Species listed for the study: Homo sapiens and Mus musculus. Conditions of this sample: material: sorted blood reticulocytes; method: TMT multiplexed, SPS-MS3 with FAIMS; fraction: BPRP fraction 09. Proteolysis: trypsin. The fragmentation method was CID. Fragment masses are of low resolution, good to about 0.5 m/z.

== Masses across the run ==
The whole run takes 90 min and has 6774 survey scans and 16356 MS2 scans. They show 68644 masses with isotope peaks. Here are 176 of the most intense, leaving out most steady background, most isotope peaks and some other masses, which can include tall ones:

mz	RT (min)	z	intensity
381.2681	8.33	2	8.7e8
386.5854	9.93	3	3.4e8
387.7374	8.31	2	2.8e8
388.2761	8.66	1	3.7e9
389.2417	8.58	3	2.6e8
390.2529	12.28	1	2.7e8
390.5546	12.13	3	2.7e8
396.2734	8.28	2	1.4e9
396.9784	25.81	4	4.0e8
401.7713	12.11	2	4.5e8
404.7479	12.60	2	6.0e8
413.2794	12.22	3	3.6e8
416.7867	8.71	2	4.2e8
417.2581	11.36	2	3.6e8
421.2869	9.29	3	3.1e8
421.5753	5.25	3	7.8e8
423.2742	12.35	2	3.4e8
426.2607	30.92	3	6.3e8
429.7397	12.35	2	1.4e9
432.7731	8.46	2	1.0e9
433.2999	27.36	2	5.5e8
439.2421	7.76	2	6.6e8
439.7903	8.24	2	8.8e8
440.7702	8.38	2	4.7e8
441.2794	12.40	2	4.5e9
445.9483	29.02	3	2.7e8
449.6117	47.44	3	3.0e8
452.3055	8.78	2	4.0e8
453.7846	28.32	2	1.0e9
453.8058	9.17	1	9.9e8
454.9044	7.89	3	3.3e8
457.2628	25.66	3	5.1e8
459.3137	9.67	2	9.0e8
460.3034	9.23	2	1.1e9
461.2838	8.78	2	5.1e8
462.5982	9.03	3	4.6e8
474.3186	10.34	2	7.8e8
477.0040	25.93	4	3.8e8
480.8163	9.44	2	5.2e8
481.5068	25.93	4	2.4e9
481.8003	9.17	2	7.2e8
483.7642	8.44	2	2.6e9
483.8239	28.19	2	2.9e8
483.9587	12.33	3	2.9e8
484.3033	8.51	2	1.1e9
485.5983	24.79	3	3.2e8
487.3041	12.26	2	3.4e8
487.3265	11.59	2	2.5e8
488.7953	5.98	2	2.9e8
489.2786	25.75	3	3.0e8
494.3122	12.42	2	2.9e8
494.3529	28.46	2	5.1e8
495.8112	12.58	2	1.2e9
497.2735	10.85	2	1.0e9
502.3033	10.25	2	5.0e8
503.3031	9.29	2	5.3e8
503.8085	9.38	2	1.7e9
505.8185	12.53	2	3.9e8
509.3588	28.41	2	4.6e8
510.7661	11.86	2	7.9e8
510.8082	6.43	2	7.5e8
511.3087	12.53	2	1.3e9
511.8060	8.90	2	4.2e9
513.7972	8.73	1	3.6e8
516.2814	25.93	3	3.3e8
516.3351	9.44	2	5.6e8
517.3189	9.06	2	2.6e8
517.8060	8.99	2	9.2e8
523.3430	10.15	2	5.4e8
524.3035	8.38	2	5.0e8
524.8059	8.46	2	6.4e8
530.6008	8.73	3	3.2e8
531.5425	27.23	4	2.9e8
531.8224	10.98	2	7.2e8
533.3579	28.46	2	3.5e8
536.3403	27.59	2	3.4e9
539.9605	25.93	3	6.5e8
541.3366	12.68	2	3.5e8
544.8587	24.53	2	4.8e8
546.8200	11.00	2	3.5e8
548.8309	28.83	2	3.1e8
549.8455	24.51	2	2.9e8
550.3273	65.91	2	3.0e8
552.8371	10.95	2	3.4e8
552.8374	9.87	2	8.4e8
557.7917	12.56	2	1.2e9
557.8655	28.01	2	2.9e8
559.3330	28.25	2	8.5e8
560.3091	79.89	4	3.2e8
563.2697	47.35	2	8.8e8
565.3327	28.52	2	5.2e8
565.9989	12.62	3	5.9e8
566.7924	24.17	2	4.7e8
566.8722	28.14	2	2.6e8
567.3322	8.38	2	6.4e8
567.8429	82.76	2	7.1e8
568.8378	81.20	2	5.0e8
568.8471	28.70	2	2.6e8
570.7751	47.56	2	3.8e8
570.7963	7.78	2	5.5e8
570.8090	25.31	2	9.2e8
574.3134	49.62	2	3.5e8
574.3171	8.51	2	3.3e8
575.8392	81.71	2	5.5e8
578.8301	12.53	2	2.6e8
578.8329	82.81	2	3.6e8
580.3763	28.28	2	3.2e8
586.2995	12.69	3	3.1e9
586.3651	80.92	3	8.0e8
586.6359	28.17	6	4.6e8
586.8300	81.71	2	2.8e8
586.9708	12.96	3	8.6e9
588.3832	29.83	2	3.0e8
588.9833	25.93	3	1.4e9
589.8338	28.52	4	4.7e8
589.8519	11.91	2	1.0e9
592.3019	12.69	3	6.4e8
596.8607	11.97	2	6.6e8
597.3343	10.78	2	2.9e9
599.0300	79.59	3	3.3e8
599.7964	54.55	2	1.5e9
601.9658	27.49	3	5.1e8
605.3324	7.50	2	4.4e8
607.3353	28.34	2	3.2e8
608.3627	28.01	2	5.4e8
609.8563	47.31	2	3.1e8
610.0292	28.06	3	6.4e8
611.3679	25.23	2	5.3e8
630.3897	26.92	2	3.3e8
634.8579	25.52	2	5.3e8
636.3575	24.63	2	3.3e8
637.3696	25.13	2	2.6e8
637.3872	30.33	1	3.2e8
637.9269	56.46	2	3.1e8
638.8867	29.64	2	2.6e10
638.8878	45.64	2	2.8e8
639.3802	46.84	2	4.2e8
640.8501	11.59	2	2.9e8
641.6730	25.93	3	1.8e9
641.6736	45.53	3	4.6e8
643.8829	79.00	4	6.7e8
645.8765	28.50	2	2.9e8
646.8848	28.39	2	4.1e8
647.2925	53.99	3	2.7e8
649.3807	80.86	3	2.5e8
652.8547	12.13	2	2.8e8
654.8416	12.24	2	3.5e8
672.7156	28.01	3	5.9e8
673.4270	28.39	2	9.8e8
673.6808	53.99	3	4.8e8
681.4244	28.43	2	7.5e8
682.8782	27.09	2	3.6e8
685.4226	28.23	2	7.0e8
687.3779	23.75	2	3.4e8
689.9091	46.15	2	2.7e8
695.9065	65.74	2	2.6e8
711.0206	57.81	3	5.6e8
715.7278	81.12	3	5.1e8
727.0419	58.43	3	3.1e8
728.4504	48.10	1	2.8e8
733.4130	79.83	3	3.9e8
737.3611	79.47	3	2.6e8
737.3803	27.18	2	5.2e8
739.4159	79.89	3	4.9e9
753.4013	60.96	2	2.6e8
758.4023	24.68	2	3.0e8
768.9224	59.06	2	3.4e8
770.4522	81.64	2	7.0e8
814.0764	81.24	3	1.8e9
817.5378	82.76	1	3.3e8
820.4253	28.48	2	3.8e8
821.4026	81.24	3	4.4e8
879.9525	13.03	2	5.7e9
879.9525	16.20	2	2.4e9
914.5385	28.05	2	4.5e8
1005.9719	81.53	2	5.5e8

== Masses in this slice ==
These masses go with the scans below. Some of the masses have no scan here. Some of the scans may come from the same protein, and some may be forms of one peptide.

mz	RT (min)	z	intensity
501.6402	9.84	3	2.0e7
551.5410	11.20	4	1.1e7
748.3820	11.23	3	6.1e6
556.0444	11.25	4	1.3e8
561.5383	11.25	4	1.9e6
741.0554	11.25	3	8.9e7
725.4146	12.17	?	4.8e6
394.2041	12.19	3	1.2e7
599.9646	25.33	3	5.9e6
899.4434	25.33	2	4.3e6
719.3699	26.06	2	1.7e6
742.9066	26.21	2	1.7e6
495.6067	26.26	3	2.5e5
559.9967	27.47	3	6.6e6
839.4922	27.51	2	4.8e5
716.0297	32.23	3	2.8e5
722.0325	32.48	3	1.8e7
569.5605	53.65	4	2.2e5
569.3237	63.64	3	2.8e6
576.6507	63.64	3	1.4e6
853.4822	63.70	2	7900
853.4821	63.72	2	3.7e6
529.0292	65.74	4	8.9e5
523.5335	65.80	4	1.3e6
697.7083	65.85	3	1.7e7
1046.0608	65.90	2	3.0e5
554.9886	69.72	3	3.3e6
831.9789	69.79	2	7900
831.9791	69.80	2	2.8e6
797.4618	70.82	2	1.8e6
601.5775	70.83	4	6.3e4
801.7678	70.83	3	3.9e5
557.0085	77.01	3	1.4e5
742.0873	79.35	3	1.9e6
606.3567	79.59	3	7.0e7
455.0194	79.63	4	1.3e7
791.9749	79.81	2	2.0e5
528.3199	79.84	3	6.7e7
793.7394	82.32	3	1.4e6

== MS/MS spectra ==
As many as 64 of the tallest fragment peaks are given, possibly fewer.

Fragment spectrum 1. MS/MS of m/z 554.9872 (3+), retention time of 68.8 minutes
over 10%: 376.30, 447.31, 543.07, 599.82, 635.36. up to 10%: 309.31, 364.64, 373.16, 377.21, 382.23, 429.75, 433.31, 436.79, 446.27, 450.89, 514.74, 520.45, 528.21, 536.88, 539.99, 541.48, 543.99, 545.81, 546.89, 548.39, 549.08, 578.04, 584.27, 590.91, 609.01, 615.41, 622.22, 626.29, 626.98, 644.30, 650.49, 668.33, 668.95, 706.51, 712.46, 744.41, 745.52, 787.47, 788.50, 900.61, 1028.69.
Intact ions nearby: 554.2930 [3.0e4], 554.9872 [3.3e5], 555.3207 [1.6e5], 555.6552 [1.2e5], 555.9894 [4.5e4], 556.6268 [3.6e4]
Explained peaks: 376.30 -> y1 +K(tmt) | 447.31 -> y2 +A | 548.39 -> y3 +T | 635.36 -> y4 +S | 787.47 -> b4 | 900.61 -> b5 +L | 450.89 -> b5++ | 514.74 -> b6++ +Q | 609.01 -> b8++ +ST | 644.30 -> b9++ +A | 373.16 -> y5-H2O++ | 599.82 -> b8-H2O++ | 377.21 -> y1 isotope | 788.50 -> b4 isotope
Top candidate: (tmt)-LWEELQSTAK(tmt) (0.99)

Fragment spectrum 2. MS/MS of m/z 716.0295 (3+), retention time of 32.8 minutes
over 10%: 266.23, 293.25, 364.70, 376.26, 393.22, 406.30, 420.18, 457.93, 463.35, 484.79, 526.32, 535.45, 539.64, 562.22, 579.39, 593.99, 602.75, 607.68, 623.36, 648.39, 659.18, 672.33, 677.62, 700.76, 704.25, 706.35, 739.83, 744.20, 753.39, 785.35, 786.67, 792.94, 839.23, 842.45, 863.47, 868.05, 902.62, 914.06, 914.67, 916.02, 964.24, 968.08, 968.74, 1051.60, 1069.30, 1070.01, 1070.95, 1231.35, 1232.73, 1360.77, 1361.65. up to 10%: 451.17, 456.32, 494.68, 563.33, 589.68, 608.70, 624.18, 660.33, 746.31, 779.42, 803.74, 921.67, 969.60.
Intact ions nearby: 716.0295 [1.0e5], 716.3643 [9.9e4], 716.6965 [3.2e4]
Explained peaks: 376.26 -> y1 +K(tmt) | 463.35 -> y2 +S | 562.22 -> y3 +V | 659.18 -> y4 +P | 746.31 -> y5 +S | 457.93 -> y7++ +E(-h2o)G | 539.64 -> y8++ +Y | 589.68 -> y9++ +T | 839.23 -> b5 | 484.79 -> b6++ +E | 1069.30 -> b7 +T | 535.45 -> b7++ | 672.33 -> b9++ +YE(-h2o) | 700.76 -> b10++ +G | 744.20 -> b11++ +S | 792.94 -> b12++ +P | 842.45 -> b13++ +V | 803.74 -> y13-H2O++ | 526.32 -> b7-H2O++ | 607.68 -> b8-H2O++ | 563.33 -> y3 isotope | 660.33 -> y4 isotope
Top candidate: (tmt)-EYGPYETYE(-h2o)GSPVSK(tmt) (0.40); alternatively (tmt)-EYGPYET(-h2o)YEGSPVSK(tmt) (0.20); alternatively (tmt)-EYGPYETYEGS(-h2o)PVSK(tmt) (0.20)

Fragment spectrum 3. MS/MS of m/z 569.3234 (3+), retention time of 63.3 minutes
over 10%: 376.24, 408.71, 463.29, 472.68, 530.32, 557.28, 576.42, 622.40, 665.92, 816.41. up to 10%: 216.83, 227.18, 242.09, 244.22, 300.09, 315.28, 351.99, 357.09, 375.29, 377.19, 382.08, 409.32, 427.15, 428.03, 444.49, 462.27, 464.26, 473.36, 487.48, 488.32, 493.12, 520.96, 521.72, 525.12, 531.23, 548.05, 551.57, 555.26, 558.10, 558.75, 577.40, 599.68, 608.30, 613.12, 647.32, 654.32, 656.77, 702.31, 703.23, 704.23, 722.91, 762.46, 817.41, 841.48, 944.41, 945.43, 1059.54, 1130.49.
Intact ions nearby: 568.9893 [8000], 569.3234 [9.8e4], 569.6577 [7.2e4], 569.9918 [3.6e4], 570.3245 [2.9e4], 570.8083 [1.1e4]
Explained peaks: 376.24 -> y1 +K(tmt) | 463.29 -> y2 +S | 576.42 -> y3 +I | 762.46 -> y5 +DA | 703.23 -> b4 | 816.41 -> b5 +L | 408.71 -> b5++ | 944.41 -> b6 +Q | 472.68 -> b6++ | 1059.54 -> b7 +D | 530.32 -> b7++ | 622.40 -> b9++ +AI | 665.92 -> b10++ +S | 656.77 -> b10-H2O++ | 557.28 -> b8-H2O++ or b8-NH3++ | 377.19 -> y1 isotope | 464.26 -> y2 isotope | 577.40 -> y3 isotope | 704.23 -> b4 isotope | 817.41 -> b5 isotope | 945.43 -> b6 isotope
Top candidate: (tmt)-DVQMLQDAISK(tmt) (0.99)

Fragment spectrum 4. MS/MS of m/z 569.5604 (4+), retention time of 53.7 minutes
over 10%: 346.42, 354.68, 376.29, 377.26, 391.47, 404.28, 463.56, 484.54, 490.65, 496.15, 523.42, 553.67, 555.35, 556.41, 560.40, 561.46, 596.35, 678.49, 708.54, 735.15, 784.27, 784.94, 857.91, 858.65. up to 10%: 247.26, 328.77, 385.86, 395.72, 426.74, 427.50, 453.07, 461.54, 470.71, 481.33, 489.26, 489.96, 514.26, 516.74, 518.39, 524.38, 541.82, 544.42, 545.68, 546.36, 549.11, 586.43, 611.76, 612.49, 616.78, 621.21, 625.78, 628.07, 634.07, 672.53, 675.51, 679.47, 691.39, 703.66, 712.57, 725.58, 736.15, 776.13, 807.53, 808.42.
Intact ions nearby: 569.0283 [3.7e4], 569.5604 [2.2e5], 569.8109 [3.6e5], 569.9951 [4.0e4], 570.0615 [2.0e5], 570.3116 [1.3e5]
Explained peaks: 376.29 -> y1 +K(tmt) | 490.65 -> y2 +N | 561.46 -> y3 +A | 708.54 -> y4 +M(ox) | 354.68 -> y4++ | 807.53 -> y5 +V | 712.57 -> y11++ | 391.47 -> b5++ | 426.74 -> b6++ +A | 678.49 -> b11++ | 735.15 -> b12++ +I | 857.91 -> b14++ +VM(ox) | 544.42 -> y3-NH3 | 555.35 -> b9-H2O++ | 523.42 -> a3
Top candidate: (tmt)-HSPMVASSTLDIVM(ox)ANK(tmt) (0.99)

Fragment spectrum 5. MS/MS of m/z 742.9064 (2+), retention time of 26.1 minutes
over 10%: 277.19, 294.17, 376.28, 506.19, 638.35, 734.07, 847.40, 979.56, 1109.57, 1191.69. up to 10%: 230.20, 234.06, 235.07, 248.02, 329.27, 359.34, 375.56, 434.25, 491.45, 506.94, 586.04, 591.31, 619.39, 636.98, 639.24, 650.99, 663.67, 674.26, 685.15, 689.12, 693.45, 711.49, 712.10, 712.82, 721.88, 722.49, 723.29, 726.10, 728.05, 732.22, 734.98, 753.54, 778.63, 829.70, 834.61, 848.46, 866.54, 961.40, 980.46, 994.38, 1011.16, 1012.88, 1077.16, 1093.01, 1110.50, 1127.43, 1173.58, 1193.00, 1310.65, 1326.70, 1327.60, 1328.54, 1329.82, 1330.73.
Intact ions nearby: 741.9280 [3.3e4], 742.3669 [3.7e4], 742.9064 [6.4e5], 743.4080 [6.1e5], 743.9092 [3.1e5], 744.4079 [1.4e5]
Explained peaks: 376.28 -> y1 +K(tmt) | 491.45 -> y2 +D | 638.35 -> y3 +F | 753.54 -> y4 +D | 866.54 -> y5 +I | 979.56 -> y6 +L | 1191.69 -> y8 +PD | 294.17 -> b2 +HR | 506.19 -> b4 +PD | 619.39 -> b5 +L | 847.40 -> b7 +ID | 994.38 -> b8 +F | 1109.57 -> b9 +D | 359.34 -> y1-NH3 | 1173.58 -> y8-H2O | 1329.82 -> y9-H2O | 1330.73 -> y9-NH3 | 277.19 -> b2-NH3 | 591.31 -> a5 | 734.07 -> prec-H2O++ | 639.24 -> y3 isotope | 980.46 -> y6 isotope | 1110.50 -> b9 isotope
Top candidate: HRPDLIDFDK(tmt) (0.99)

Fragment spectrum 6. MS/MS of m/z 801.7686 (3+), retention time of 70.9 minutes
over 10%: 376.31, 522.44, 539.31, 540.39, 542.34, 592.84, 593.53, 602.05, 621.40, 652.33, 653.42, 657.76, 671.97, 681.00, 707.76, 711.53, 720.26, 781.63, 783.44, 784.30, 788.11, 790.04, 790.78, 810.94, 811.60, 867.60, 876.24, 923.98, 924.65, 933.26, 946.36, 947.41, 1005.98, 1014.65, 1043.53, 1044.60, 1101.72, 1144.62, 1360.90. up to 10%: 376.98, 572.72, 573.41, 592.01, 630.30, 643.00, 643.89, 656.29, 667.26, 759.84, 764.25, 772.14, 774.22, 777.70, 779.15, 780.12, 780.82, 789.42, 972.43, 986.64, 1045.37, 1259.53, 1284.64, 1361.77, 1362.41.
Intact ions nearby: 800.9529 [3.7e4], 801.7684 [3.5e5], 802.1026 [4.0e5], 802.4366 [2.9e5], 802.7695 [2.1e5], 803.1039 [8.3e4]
Explained peaks: 376.31 -> y1 +K(tmt) | 539.31 -> y2 +Y | 652.33 -> y3 +L | 783.44 -> y4 +M | 946.36 -> y5 +Y | 1043.53 -> y6 +P | 522.44 -> y6++ | 1144.62 -> y7 +T | 572.72 -> y7++ | 656.29 -> b4 | 972.43 -> b7 +SQT | 1101.72 -> b8 +E | 1259.53 -> b10 +TG | 630.30 -> b10++ | 1360.90 -> b11 +T | 681.00 -> b11++ | 810.94 -> b13++ +PY | 933.26 -> b15++ +ML | 1014.65 -> b16++ +Y | 643.00 -> y9-H2O++ | 986.64 -> y15-H2O++ | 542.34 -> b8-H2O++ | 621.40 -> b10-H2O++ | 671.97 -> b11-H2O++ | 867.60 -> b14-H2O++ | 923.98 -> b15-H2O++ | 540.39 -> y2 isotope | 653.42 -> y3 isotope | 947.41 -> y5 isotope | 1044.60 -> y6 isotope | 1361.77 -> b11 isotope
Top candidate: (tmt)-AIIESQTETGTPYMLYK(tmt) (0.99)

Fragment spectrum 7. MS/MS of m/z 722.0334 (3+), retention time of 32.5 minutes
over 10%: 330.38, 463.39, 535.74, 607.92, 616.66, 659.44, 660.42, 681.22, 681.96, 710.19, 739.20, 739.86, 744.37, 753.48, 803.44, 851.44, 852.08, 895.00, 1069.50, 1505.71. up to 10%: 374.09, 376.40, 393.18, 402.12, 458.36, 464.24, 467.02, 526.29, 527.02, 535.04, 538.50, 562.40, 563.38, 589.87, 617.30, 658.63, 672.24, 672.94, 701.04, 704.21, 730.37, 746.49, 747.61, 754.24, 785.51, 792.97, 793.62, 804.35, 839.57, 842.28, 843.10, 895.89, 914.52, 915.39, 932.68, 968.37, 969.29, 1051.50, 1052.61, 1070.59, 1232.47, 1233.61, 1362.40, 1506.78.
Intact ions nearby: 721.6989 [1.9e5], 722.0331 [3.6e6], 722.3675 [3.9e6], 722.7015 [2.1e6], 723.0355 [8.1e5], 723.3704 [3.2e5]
Explained peaks: 376.40 -> y1 +K(tmt) | 463.39 -> y2 +S | 562.40 -> y3 +V | 659.44 -> y4 +P | 330.38 -> y4++ | 746.49 -> y5 +S | 803.44 -> y6 +G | 932.68 -> y7 +E | 467.02 -> y7++ | 839.57 -> b5 | 968.37 -> b6 +E | 1069.50 -> b7 +T | 535.74 -> b7++ | 1232.47 -> b8 +Y | 616.66 -> b8++ | 681.22 -> b9++ +E | 710.19 -> b10++ +G | 1505.71 -> b11 +S | 753.48 -> b11++ | 851.44 -> b13++ +PV | 785.51 -> y6-H2O | 914.52 -> y7-H2O | 589.87 -> y9-H2O++ | 1051.50 -> b7-H2O | 526.29 -> b7-H2O++ | 607.92 -> b8-H2O++ | 701.04 -> b10-H2O++ | 744.37 -> b11-H2O++ | 464.24 -> y2 isotope | 563.38 -> y3 isotope | 660.42 -> y4 isotope | 747.61 -> y5 isotope | 804.35 -> y6 isotope | 915.39 -> y7-H2O isotope | 1052.61 -> b7-H2O isotope | 1070.59 -> b7 isotope | 1506.78 -> b11 isotope
Top candidate: (tmt)-EYGPYETYEGSPVSK(tmt) (0.99)

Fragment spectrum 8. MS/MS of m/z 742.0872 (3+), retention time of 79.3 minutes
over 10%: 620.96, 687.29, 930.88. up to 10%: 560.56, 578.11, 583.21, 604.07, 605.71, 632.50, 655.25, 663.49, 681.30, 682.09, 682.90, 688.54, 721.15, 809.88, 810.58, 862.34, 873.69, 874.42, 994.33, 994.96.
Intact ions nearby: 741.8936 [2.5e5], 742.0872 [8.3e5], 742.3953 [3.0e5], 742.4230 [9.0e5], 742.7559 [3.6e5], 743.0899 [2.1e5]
Explained peaks: 560.56 -> b6++ | 682.09 -> b9++ +SGV | 809.88 -> b11++ +QQ | 930.88 -> b13++ +QL | 687.29 -> b15+++ +QA
Top candidate: (tmt)-K(tmt)FANSLSGVQQQLQAF (0.90)

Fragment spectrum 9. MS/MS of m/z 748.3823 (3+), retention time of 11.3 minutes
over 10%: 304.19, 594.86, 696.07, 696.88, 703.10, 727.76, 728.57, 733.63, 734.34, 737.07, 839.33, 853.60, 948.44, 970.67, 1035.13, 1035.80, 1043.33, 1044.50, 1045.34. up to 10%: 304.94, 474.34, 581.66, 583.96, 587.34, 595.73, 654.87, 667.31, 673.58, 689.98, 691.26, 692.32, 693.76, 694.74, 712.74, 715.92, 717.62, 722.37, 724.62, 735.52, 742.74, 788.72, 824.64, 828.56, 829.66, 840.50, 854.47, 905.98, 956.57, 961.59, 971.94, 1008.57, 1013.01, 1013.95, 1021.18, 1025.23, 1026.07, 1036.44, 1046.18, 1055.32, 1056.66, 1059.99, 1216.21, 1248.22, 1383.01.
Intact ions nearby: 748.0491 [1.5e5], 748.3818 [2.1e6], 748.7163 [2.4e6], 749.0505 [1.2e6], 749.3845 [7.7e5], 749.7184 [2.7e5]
Explained peaks: 304.19 -> y2 +ER | 667.31 -> y5 +AYE | 839.33 -> y7 +TA | 1055.32 -> y9 +TD | 696.07 -> y12++ +AIE(na) | 587.34 -> b1 +(tmt)-K(tmt) | 724.62 -> b2 +H | 853.60 -> b3 +E | 703.10 -> b8++ | 824.64 -> b11++ +TAA | 905.98 -> b12++ +Y | 970.67 -> b13++ +E | 1035.13 -> b14++ +E | 594.86 -> b6++ or y10-H2O++ | 742.74 -> prec-H2O+++ | 840.50 -> y7 isotope | 854.47 -> b3 isotope
Top candidate: (tmt)-K(tmt)HEAIETDTAAYEER with a sodium ion in place of a proton (+21.982 Da) (unlocalised) (0.90)

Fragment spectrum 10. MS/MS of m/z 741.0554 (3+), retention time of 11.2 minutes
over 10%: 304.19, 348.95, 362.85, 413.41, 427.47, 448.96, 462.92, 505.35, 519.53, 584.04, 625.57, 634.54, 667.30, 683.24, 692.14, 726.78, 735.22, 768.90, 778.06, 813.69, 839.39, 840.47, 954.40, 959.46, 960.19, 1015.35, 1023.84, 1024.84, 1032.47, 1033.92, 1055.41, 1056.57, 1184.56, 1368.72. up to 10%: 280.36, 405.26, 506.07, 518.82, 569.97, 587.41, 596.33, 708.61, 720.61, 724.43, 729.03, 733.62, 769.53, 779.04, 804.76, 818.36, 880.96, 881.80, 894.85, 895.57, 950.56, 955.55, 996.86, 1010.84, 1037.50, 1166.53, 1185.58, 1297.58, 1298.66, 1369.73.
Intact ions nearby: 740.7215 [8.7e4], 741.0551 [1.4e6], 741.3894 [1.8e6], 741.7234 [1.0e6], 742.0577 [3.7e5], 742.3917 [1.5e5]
Compared with scan 9, this peptide measures about 21.98 Da lighter. Shared peaks include that scan's b1, b2, y2, y5, y7 and y9. Shifted by that mass, divided by the ion's charge: that scan's b8++ to 692.14, b11++ to 813.69, b13++ to 959.46.
Explained peaks: 304.19 -> y2 +ER | 596.33 -> y4 +YE | 667.30 -> y5 +A | 839.39 -> y7 +TA | 954.40 -> y8 +D | 1055.41 -> y9 +T | 1184.56 -> y10 +E | 1297.58 -> y11 +I | 1368.72 -> y12 +A | 818.36 -> y14++ +HE | 587.41 -> b1 +(tmt)-K(tmt) | 724.43 -> b2 +H | 362.85 -> b2++ | 427.47 -> b3++ +E | 462.92 -> b4++ +A | 519.53 -> b5++ +I | 584.04 -> b6++ +E | 634.54 -> b7++ +T | 692.14 -> b8++ +D | 778.06 -> b10++ +TA | 813.69 -> b11++ +A | 959.46 -> b13++ +YE | 1037.50 -> y9-H2O | 1166.53 -> y10-H2O | 625.57 -> b7-H2O++ | 733.62 -> b9-H2O++ | 768.90 -> b10-H2O++ | 950.56 -> b13-H2O++ | 735.22 -> prec-H2O+++ | 840.47 -> y7 isotope | 955.55 -> y8 isotope | 1056.57 -> y9 isotope | 1185.58 -> y10 isotope | 1298.66 -> y11 isotope | 1369.73 -> y12 isotope
Top candidate: (tmt)-K(tmt)HEAIETDTAAYEER (0.99)

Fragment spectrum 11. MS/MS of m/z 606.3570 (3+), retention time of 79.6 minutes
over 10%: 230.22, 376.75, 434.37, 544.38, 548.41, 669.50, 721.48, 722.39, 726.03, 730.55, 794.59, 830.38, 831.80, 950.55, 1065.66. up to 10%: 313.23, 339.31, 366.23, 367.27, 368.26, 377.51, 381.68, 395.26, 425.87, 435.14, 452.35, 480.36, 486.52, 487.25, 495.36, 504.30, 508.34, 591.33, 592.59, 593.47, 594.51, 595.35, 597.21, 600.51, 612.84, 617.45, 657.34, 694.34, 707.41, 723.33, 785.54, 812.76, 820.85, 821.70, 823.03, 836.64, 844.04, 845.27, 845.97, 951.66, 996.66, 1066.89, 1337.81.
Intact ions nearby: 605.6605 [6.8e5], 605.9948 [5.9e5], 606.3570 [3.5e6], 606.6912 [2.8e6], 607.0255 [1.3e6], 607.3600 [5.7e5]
Explained peaks: 504.30 -> y2 +QK(tmt) | 730.55 -> y4 +LL | 434.37 -> y5++ +D(na) | 548.41 -> y7++ +VE | 1337.81 -> y9 +LE | 669.50 -> y9++ | 726.03 -> y10++ +L | 367.27 -> b1 +(tmt)-H | 480.36 -> b2 +L | 593.47 -> b3 +L | 722.39 -> b4 +E | 821.70 -> b5 +V | 950.55 -> b6 +E | 544.38 -> b7++ +D(na) | 657.34 -> b9++ +LL | 721.48 -> b10++ +Q | 339.31 -> a1 | 368.26 -> b1 isotope | 594.51 -> b3 isotope | 723.33 -> b4 isotope | 951.66 -> b6 isotope
Top candidate: (tmt)-HLLEVEDLLQK(tmt) and a sodium ion in place of a proton (+21.982 Da), position not fixed by the fragments (0.90)

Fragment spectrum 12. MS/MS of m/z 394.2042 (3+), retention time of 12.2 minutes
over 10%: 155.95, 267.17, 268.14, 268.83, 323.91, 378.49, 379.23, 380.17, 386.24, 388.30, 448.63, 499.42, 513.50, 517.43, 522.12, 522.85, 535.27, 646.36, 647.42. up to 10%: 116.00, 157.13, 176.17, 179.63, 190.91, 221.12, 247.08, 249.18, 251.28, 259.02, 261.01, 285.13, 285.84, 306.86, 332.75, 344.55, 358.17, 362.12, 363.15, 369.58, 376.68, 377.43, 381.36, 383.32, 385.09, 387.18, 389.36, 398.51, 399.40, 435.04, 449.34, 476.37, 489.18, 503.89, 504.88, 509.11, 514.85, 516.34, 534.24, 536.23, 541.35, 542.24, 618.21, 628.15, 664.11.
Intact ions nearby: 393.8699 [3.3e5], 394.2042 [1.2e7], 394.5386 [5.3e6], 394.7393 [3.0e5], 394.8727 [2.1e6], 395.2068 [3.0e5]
Explained peaks: 155.95 -> y1 +H | 285.13 -> y2 +E | 535.27 -> y4 +HL | 268.14 -> y4++ | 332.75 -> y5++ +E | 386.24 -> b2 +(tmt)-GV | 517.43 -> b3 +M | 646.36 -> b4 +E | 323.91 -> b4++ | 448.63 -> b6++ +HL | 513.50 -> b7++ +E | 267.17 -> y2-H2O | 388.30 -> prec-H2O+++ | 387.18 -> b2 isotope | 536.23 -> y4 isotope | 647.42 -> b4 isotope
Top candidate: (tmt)-GVMEHLEH (0.99)

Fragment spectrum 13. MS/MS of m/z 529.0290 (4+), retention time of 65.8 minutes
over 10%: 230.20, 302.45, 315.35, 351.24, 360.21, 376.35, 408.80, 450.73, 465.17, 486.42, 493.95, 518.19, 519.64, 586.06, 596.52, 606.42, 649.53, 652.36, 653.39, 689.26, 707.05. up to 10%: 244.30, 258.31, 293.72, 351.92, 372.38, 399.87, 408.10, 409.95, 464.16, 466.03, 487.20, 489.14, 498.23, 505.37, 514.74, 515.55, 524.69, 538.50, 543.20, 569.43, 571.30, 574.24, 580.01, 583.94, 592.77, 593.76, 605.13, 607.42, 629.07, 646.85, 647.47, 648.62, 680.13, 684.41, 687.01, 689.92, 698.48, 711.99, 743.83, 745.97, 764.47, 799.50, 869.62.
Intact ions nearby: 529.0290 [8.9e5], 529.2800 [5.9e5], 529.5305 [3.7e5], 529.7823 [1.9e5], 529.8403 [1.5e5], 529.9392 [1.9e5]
Explained peaks: 376.35 -> y1 +K(tmt) | 505.37 -> y2 +E | 606.42 -> y3 +T | 360.21 -> y4++ +I | 649.53 -> y8++ | 707.05 -> y9++ +D | 764.47 -> y10++ +D | 351.24 -> b4++ | 408.80 -> b5++ +D | 465.17 -> b6++ +L | 869.62 -> b12++ | 684.41 -> b4-NH3 | 607.42 -> y3 isotope
Top candidate: (tmt)-READDLEQWITEK(tmt) with a sodium ion in place of a proton (+21.982 Da) (unlocalised) (0.90)

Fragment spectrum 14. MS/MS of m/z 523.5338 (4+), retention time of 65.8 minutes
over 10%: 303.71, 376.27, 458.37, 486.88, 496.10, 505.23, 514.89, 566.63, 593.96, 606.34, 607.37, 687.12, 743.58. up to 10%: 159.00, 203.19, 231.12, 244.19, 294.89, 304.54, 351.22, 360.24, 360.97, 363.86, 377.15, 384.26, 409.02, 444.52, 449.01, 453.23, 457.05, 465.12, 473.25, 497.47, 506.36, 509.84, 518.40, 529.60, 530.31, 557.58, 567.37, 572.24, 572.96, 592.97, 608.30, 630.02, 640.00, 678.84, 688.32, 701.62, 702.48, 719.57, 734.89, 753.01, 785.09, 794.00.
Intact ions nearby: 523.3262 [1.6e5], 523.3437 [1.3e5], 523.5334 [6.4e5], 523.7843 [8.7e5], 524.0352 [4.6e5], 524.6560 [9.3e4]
Compared with scan 13, the neutral mass is about 21.98 Da lighter. The peaks in common include scan 13's y1, y2, y3 and y4++.
Explained peaks: 376.27 -> y1 +K(tmt) | 505.23 -> y2 +E | 606.34 -> y3 +T | 303.71 -> y3++ | 360.24 -> y4++ +I | 453.23 -> y5++ +W | 593.96 -> b8++ | 687.12 -> b9++ +W | 743.58 -> b10++ +I | 794.00 -> b11++ +T | 159.00 -> imm W | 377.15 -> y1 isotope | 506.36 -> y2 isotope | 607.37 -> y3 isotope
Top candidate: (tmt)-READDLEQWITEK(tmt) (0.99)

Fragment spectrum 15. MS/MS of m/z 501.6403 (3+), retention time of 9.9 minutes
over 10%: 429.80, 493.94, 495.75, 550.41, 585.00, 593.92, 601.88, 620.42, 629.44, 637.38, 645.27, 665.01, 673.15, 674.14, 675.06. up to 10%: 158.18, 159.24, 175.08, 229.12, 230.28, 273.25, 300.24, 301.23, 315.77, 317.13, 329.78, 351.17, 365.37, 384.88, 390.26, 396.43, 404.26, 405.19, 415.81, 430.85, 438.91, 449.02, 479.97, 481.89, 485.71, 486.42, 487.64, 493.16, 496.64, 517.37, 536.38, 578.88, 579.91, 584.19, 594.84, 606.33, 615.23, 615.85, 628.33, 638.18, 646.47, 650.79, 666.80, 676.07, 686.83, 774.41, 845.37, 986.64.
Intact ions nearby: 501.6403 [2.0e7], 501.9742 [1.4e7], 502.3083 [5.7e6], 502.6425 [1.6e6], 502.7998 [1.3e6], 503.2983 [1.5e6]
Explained peaks: 175.08 -> y1 +R | 404.26 -> y4 +SAA | 517.37 -> y5 +L | 645.27 -> y6 +Q | 845.37 -> y8 +AE | 601.88 -> y9++ +K(tmt) | 301.23 -> b1 +(tmt)-A | 329.78 -> b2++ +K(tmt) | 365.37 -> b3++ +A | 429.80 -> b4++ +E | 493.94 -> b5++ +Q | 550.41 -> b6++ +L | 593.92 -> b7++ +S | 629.44 -> b8++ +A | 665.01 -> b9++ +A | 158.18 -> y1-NH3 | 229.12 -> y2-NH3 | 300.24 -> y3-NH3 | 585.00 -> b7-H2O++ | 620.42 -> b8-H2O++ | 495.75 -> prec-H2O+++ | 405.19 -> y4 isotope
Top candidate: (tmt)-AK(tmt)AEQLSAAR (0.99)

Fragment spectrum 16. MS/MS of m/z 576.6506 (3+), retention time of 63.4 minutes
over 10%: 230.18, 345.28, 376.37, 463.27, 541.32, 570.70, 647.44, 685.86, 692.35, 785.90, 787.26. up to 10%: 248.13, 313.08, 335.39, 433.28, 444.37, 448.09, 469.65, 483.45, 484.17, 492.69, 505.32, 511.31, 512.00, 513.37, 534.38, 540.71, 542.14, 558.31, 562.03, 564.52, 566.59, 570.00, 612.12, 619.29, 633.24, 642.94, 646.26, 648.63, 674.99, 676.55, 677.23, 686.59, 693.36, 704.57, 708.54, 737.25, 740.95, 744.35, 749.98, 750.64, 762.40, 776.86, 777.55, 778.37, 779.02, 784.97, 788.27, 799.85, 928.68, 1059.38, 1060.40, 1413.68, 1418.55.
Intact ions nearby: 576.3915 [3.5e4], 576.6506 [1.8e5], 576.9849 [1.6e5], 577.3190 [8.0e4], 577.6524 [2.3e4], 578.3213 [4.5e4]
Against scan 3, the neutral mass is about 21.98 Da heavier. Shared peaks include that scan's y1 and y2. Moved by the same mass, divided by the ion's charge: scan 3's b7++ to 541.32.
Explained peaks: 376.37 -> y1 +K(tmt) | 463.27 -> y2 +S | 647.44 -> y4 +AI | 513.37 -> y7++ +LQD(na) | 692.35 -> y10++ +VQM | 345.28 -> b1 +(tmt)-D | 444.37 -> b2 +V | 541.32 -> b7++ | 558.31 -> y3-H2O | 570.70 -> prec-H2O+++ | 648.63 -> y4 isotope
Top candidate: (tmt)-DVQMLQDAISK(tmt) + a sodium ion in place of a proton (+21.982 Da) (site open) (0.90)

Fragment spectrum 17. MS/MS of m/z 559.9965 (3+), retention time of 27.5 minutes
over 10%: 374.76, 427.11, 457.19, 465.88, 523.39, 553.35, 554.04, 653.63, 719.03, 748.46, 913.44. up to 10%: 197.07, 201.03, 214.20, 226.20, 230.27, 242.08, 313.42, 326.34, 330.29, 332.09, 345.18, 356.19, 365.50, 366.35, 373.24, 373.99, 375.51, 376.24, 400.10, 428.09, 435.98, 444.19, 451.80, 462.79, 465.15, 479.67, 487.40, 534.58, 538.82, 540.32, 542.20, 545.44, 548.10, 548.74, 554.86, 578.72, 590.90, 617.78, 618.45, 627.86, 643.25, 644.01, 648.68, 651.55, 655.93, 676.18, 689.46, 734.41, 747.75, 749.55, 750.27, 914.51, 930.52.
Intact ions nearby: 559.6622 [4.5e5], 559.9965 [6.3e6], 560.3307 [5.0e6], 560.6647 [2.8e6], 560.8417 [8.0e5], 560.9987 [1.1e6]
Explained peaks: 376.24 -> y1 +K(tmt) | 523.39 -> y2 +F | 651.55 -> y3 +Q | 748.46 -> y4 +P | 374.76 -> y4++ | 553.35 -> y5++ +K(tmt) | 653.63 -> y7++ +AE | 719.03 -> y8++ +M | 373.24 -> b3 +QLM | 444.19 -> b4 +A | 930.52 -> b6 +EK(tmt) | 465.88 -> b6++ | 356.19 -> b3-NH3 | 427.11 -> b4-NH3 | 913.44 -> b6-NH3 | 214.20 -> a2 | 345.18 -> a3 | 457.19 -> b6-H2O++ or b6-NH3++ | 428.09 -> b4-NH3 isotope | 749.55 -> y4 isotope | 914.51 -> b6-NH3 isotope
Top candidate: QLMAEK(tmt)PQFK(tmt) (0.99)

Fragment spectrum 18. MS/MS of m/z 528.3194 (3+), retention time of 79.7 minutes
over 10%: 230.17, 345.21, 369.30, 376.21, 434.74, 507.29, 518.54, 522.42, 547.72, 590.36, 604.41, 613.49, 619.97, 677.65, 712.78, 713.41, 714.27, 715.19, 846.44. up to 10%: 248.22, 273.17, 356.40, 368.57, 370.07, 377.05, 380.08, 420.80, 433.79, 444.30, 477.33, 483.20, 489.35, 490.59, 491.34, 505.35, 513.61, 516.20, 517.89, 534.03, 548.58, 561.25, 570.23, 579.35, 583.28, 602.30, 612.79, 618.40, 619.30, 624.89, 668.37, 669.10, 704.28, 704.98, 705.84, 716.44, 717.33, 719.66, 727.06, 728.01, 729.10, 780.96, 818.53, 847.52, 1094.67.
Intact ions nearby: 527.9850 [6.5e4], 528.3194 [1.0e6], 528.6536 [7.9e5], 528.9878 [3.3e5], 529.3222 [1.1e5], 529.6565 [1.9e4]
Explained peaks: 376.21 -> y1 +K(tmt) | 489.35 -> y2 +L | 602.30 -> y3 +L | 715.19 -> y4 +L | 433.79 -> y5++ +E(na) | 570.23 -> y8++ +SSV | 619.97 -> y9++ +V | 345.21 -> b1 +(tmt)-D | 444.30 -> b2 +V | 618.40 -> b4 +SS | 717.33 -> b5 +V | 434.74 -> b6++ +E(na) | 491.34 -> b7++ +L | 1094.67 -> b8 +L | 547.72 -> b8++ | 604.41 -> b9++ +L | 590.36 -> a4 | 522.42 -> prec-H2O+++ | 377.05 -> y1 isotope | 619.30 -> b4 isotope
Top candidate: (tmt)-DVSSVELLLK(tmt) and a sodium ion in place of a proton (+21.982 Da), position not fixed by the fragments (0.90)

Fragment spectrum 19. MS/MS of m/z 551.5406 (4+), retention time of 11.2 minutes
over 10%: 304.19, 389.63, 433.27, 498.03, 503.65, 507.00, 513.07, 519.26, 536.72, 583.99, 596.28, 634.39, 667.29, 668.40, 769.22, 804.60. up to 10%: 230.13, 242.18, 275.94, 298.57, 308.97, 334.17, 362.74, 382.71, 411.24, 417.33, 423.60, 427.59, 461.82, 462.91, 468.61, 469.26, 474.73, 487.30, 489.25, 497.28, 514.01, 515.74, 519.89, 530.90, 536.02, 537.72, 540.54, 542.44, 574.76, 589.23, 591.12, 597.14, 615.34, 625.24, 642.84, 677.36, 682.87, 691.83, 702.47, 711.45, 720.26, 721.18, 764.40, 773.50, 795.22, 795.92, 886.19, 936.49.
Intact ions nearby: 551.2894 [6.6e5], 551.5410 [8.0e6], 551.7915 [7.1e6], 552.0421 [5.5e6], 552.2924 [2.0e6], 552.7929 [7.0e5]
Against scan 10, the neutral mass is about 18.01 Da lighter. Recurring here: scan 10's b4++, y2, y4 and y5. Shifted by that mass, divided by the ion's charge: scan 10's b10++ to 769.22, b11++ to 804.60, y8 to 936.49.
Explained peaks: 304.19 -> y2 +ER | 433.27 -> y3 +E | 596.28 -> y4 +Y | 667.29 -> y5 +A | 411.24 -> y7++ +T(-h2o)A | 936.49 -> y8 +D | 462.91 -> b4++ | 489.25 -> b9+++ | 769.22 -> b10++ +A | 513.07 -> b10+++ | 804.60 -> b11++ +A | 536.72 -> b11+++ | 519.26 -> y9++ or b5++ | 583.99 -> y10++ or b6++ | 634.39 -> b7++ or b13+++ | 597.14 -> y4 isotope | 668.40 -> y5 isotope
Top candidate: (tmt)-K(tmt)HEAIETDT(-h2o)AAYEER (0.60); alternatively (tmt)-K(tmt)HEAIE(-h2o)TDTAAYEER (0.15); alternatively (tmt)-K(tmt)HEAIETD(-h2o)TAAYEER (0.10)

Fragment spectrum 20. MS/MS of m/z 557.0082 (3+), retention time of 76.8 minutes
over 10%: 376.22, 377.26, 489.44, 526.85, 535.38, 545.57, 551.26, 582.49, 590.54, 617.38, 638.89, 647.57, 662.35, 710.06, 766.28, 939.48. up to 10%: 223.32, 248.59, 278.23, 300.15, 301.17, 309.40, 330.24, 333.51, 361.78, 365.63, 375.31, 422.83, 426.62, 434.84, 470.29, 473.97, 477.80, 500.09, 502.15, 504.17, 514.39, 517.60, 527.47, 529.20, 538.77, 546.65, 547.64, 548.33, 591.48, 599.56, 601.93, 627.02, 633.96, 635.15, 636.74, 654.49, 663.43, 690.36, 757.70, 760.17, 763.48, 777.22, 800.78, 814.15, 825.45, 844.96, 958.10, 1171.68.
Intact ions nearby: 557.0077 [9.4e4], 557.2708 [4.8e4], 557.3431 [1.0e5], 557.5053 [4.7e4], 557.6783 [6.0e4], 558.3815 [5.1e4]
Explained peaks: 376.22 -> y1 +K(tmt) | 489.44 -> y2 +L | 617.38 -> y3 +Q | 422.83 -> y5++ +NL | 662.35 -> b4 | 825.45 -> b5 +Y | 939.48 -> b6 +N | 470.29 -> b6++ | 526.85 -> b7++ +L | 590.54 -> b8++ +Q | 647.57 -> b9++ +L | 535.38 -> a3 | 551.26 -> prec-H2O+++ | 377.26 -> y1 isotope | 663.43 -> b4 isotope
Top candidate: (tmt)-GLYVYNLQLK(tmt) (0.99)

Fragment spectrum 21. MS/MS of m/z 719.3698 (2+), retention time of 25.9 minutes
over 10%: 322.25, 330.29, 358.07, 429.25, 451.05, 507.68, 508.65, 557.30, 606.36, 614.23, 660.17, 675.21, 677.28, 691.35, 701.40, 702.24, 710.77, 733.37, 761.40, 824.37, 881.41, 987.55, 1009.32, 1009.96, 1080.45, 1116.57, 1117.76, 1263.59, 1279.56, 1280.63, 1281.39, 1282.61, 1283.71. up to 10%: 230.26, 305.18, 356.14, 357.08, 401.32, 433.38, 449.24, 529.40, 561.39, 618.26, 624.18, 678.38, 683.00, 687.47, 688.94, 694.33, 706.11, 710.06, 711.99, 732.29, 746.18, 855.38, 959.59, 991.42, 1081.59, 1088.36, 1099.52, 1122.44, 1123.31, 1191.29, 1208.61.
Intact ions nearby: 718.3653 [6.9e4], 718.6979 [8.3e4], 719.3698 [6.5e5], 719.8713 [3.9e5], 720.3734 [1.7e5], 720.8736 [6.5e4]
Explained peaks: 322.25 -> y2 +FR | 677.28 -> y5 +PEE | 824.37 -> y6 +F | 881.41 -> y7 +G | 1009.32 -> y8 +Q | 1080.45 -> y9 +A | 358.07 -> b1 +(tmt)-Q | 429.25 -> b2 +A | 557.30 -> b3 +Q | 614.23 -> b4 +G | 761.40 -> b5 +F | 987.55 -> b7 +PE | 1116.57 -> b8 +E | 1263.59 -> b9 +F | 305.18 -> y2-NH3 | 991.42 -> y8-H2O | 1099.52 -> b8-NH3 | 401.32 -> a2 | 529.40 -> a3 | 330.29 -> a1 or y5-H2O++ | 710.77 -> prec-H2O++ | 678.38 -> y5 isotope | 1081.59 -> y9 isotope | 1117.76 -> b8 isotope
Top candidate: (tmt)-QAQGFPEEFR (0.99)

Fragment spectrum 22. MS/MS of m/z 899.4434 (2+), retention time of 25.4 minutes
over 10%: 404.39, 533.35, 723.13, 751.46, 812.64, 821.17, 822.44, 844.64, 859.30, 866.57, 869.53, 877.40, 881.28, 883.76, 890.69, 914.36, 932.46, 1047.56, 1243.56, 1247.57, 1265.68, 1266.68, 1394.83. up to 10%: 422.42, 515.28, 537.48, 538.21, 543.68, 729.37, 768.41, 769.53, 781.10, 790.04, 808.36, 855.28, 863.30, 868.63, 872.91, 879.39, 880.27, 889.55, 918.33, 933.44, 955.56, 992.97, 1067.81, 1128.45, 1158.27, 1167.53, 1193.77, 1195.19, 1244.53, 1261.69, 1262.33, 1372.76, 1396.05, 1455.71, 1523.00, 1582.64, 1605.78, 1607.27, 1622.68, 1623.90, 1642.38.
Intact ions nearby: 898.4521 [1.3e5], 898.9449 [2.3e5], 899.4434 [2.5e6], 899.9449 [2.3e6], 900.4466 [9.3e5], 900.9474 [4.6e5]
Explained peaks: 404.39 -> y4 | 533.35 -> y5 +E | 932.46 -> y9 | 1047.56 -> y10 +D | 1455.71 -> y14 | 751.46 -> b5 | 866.57 -> b6 +D | 1265.68 -> b10 | 1394.83 -> b11 +E | 1605.78 -> b14-H2O | 890.69 -> prec-H2O++ | 933.44 -> y9 isotope | 1266.68 -> b10 isotope
Top candidate: (tmt)-LLSGEDVGQDEGATR with a sodium ion in place of a proton (+21.982 Da); the site is not settled (0.90)

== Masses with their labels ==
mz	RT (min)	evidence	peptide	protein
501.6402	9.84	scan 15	(tmt)-AK(tmt)AEQLSAAR	Sptb
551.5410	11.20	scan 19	(tmt)-K(tmt)HEAIETDT(-h2o)AAYEER (site uncertain)	Sptb
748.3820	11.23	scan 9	(tmt)-K(tmt)HEAIETDTAAYEER with a sodium ion in place of a proton (+21.982 Da); the site is not settled	Sptb
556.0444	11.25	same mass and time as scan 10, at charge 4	(tmt)-K(tmt)HEAIETDTAAYEER	Sptb
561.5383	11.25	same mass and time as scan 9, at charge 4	(tmt)-K(tmt)HEAIETDTAAYEER + a sodium ion in place of a proton (+21.982 Da) (site open)	Sptb
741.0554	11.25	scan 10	(tmt)-K(tmt)HEAIETDTAAYEER	Sptb
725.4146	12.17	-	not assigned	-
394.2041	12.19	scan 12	(tmt)-GVMEHLEH	Sptb
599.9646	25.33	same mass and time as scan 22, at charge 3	(tmt)-LLSGEDVGQDEGATR + a sodium ion in place of a proton (+21.982 Da) (site open)	Sptb
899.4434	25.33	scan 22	(tmt)-LLSGEDVGQDEGATR and a sodium ion in place of a proton (+21.982 Da), position not fixed by the fragments	Sptb
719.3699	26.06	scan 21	(tmt)-QAQGFPEEFR	Sptb
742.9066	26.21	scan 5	HRPDLIDFDK(tmt)	Sptb (or a close relative)
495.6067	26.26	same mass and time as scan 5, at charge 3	HRPDLIDFDK(tmt)	Sptb (or a close relative)
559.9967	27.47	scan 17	QLMAEK(tmt)PQFK(tmt)	Sptb
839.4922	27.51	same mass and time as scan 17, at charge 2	QLMAEK(tmt)PQFK(tmt)	Sptb
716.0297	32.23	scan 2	(tmt)-EYGPYETYE(-h2o)GSPVSK(tmt) (site uncertain)	Rrm1
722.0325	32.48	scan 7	(tmt)-EYGPYETYEGSPVSK(tmt)	Rrm1
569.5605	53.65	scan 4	(tmt)-HSPMVASSTLDIVM(ox)ANK(tmt)	Rrm1
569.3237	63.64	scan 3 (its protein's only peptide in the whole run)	(tmt)-DVQMLQDAISK(tmt)	Cdc37 (rests on one peptide)
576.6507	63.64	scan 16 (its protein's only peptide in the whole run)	(tmt)-DVQMLQDAISK(tmt) + a sodium ion in place of a proton (+21.982 Da) (site open)	Cdc37 (rests on one peptide)
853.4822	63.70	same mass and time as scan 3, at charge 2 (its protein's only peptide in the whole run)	(tmt)-DVQMLQDAISK(tmt)	Cdc37 (rests on one peptide)
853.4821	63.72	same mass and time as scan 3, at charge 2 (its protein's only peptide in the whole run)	(tmt)-DVQMLQDAISK(tmt)	Cdc37 (rests on one peptide)
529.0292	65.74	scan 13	(tmt)-READDLEQWITEK(tmt) and a sodium ion in place of a proton (+21.982 Da), position not fixed by the fragments	Sptb
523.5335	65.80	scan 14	(tmt)-READDLEQWITEK(tmt)	Sptb
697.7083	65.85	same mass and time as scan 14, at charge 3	(tmt)-READDLEQWITEK(tmt)	Sptb
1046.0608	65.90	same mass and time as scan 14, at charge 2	(tmt)-READDLEQWITEK(tmt)	Sptb
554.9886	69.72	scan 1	(tmt)-LWEELQSTAK(tmt)	Sptb
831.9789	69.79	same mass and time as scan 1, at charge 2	(tmt)-LWEELQSTAK(tmt)	Sptb
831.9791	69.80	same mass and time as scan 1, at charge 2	(tmt)-LWEELQSTAK(tmt)	Sptb
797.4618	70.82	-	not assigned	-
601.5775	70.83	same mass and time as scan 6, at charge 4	(tmt)-AIIESQTETGTPYMLYK(tmt)	Rrm1
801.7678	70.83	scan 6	(tmt)-AIIESQTETGTPYMLYK(tmt)	Rrm1
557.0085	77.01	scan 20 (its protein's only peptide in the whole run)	(tmt)-GLYVYNLQLK(tmt)	Wdr41 (rests on one peptide)
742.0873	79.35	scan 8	(tmt)-K(tmt)FANSLSGVQQQLQAF	Sptb (or a close relative)
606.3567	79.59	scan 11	(tmt)-HLLEVEDLLQK(tmt) and a sodium ion in place of a proton (+21.982 Da), position not fixed by the fragments	Sptb
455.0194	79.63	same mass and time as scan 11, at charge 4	(tmt)-HLLEVEDLLQK(tmt) + a sodium ion in place of a proton (+21.982 Da) (site open)	Sptb
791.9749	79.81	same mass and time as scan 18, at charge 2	(tmt)-DVSSVELLLK(tmt) with a sodium ion in place of a proton (+21.982 Da) (unlocalised)	Sptb
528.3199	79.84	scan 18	(tmt)-DVSSVELLLK(tmt) with a sodium ion in place of a proton (+21.982 Da) (unlocalised)	Sptb
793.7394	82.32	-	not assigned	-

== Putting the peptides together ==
- Scans 1, 5, 8, 9, 10, 11, 12, 13, 14, 15, 17, 18, 19, 21 and 22: 12 peptides of Spectrin beta chain, erythrocytic (Sptb, P15508). These scans cover residues 215-224, 329-344, 455-469, 551-561, 757-771, 789-806, 1330-1339, 1352-1371, 1689-1701 and 1925-1934 of its 2128 residues. 2 of the peptides could also come from a close relative.
- Scans 2, 4, 6 and 7: 3 peptides of Ribonucleoside-diphosphate reductase large subunit (Rrm1, P07742). These scans cover residues 112-128, 392-408 and 549-563 of its 792 residues.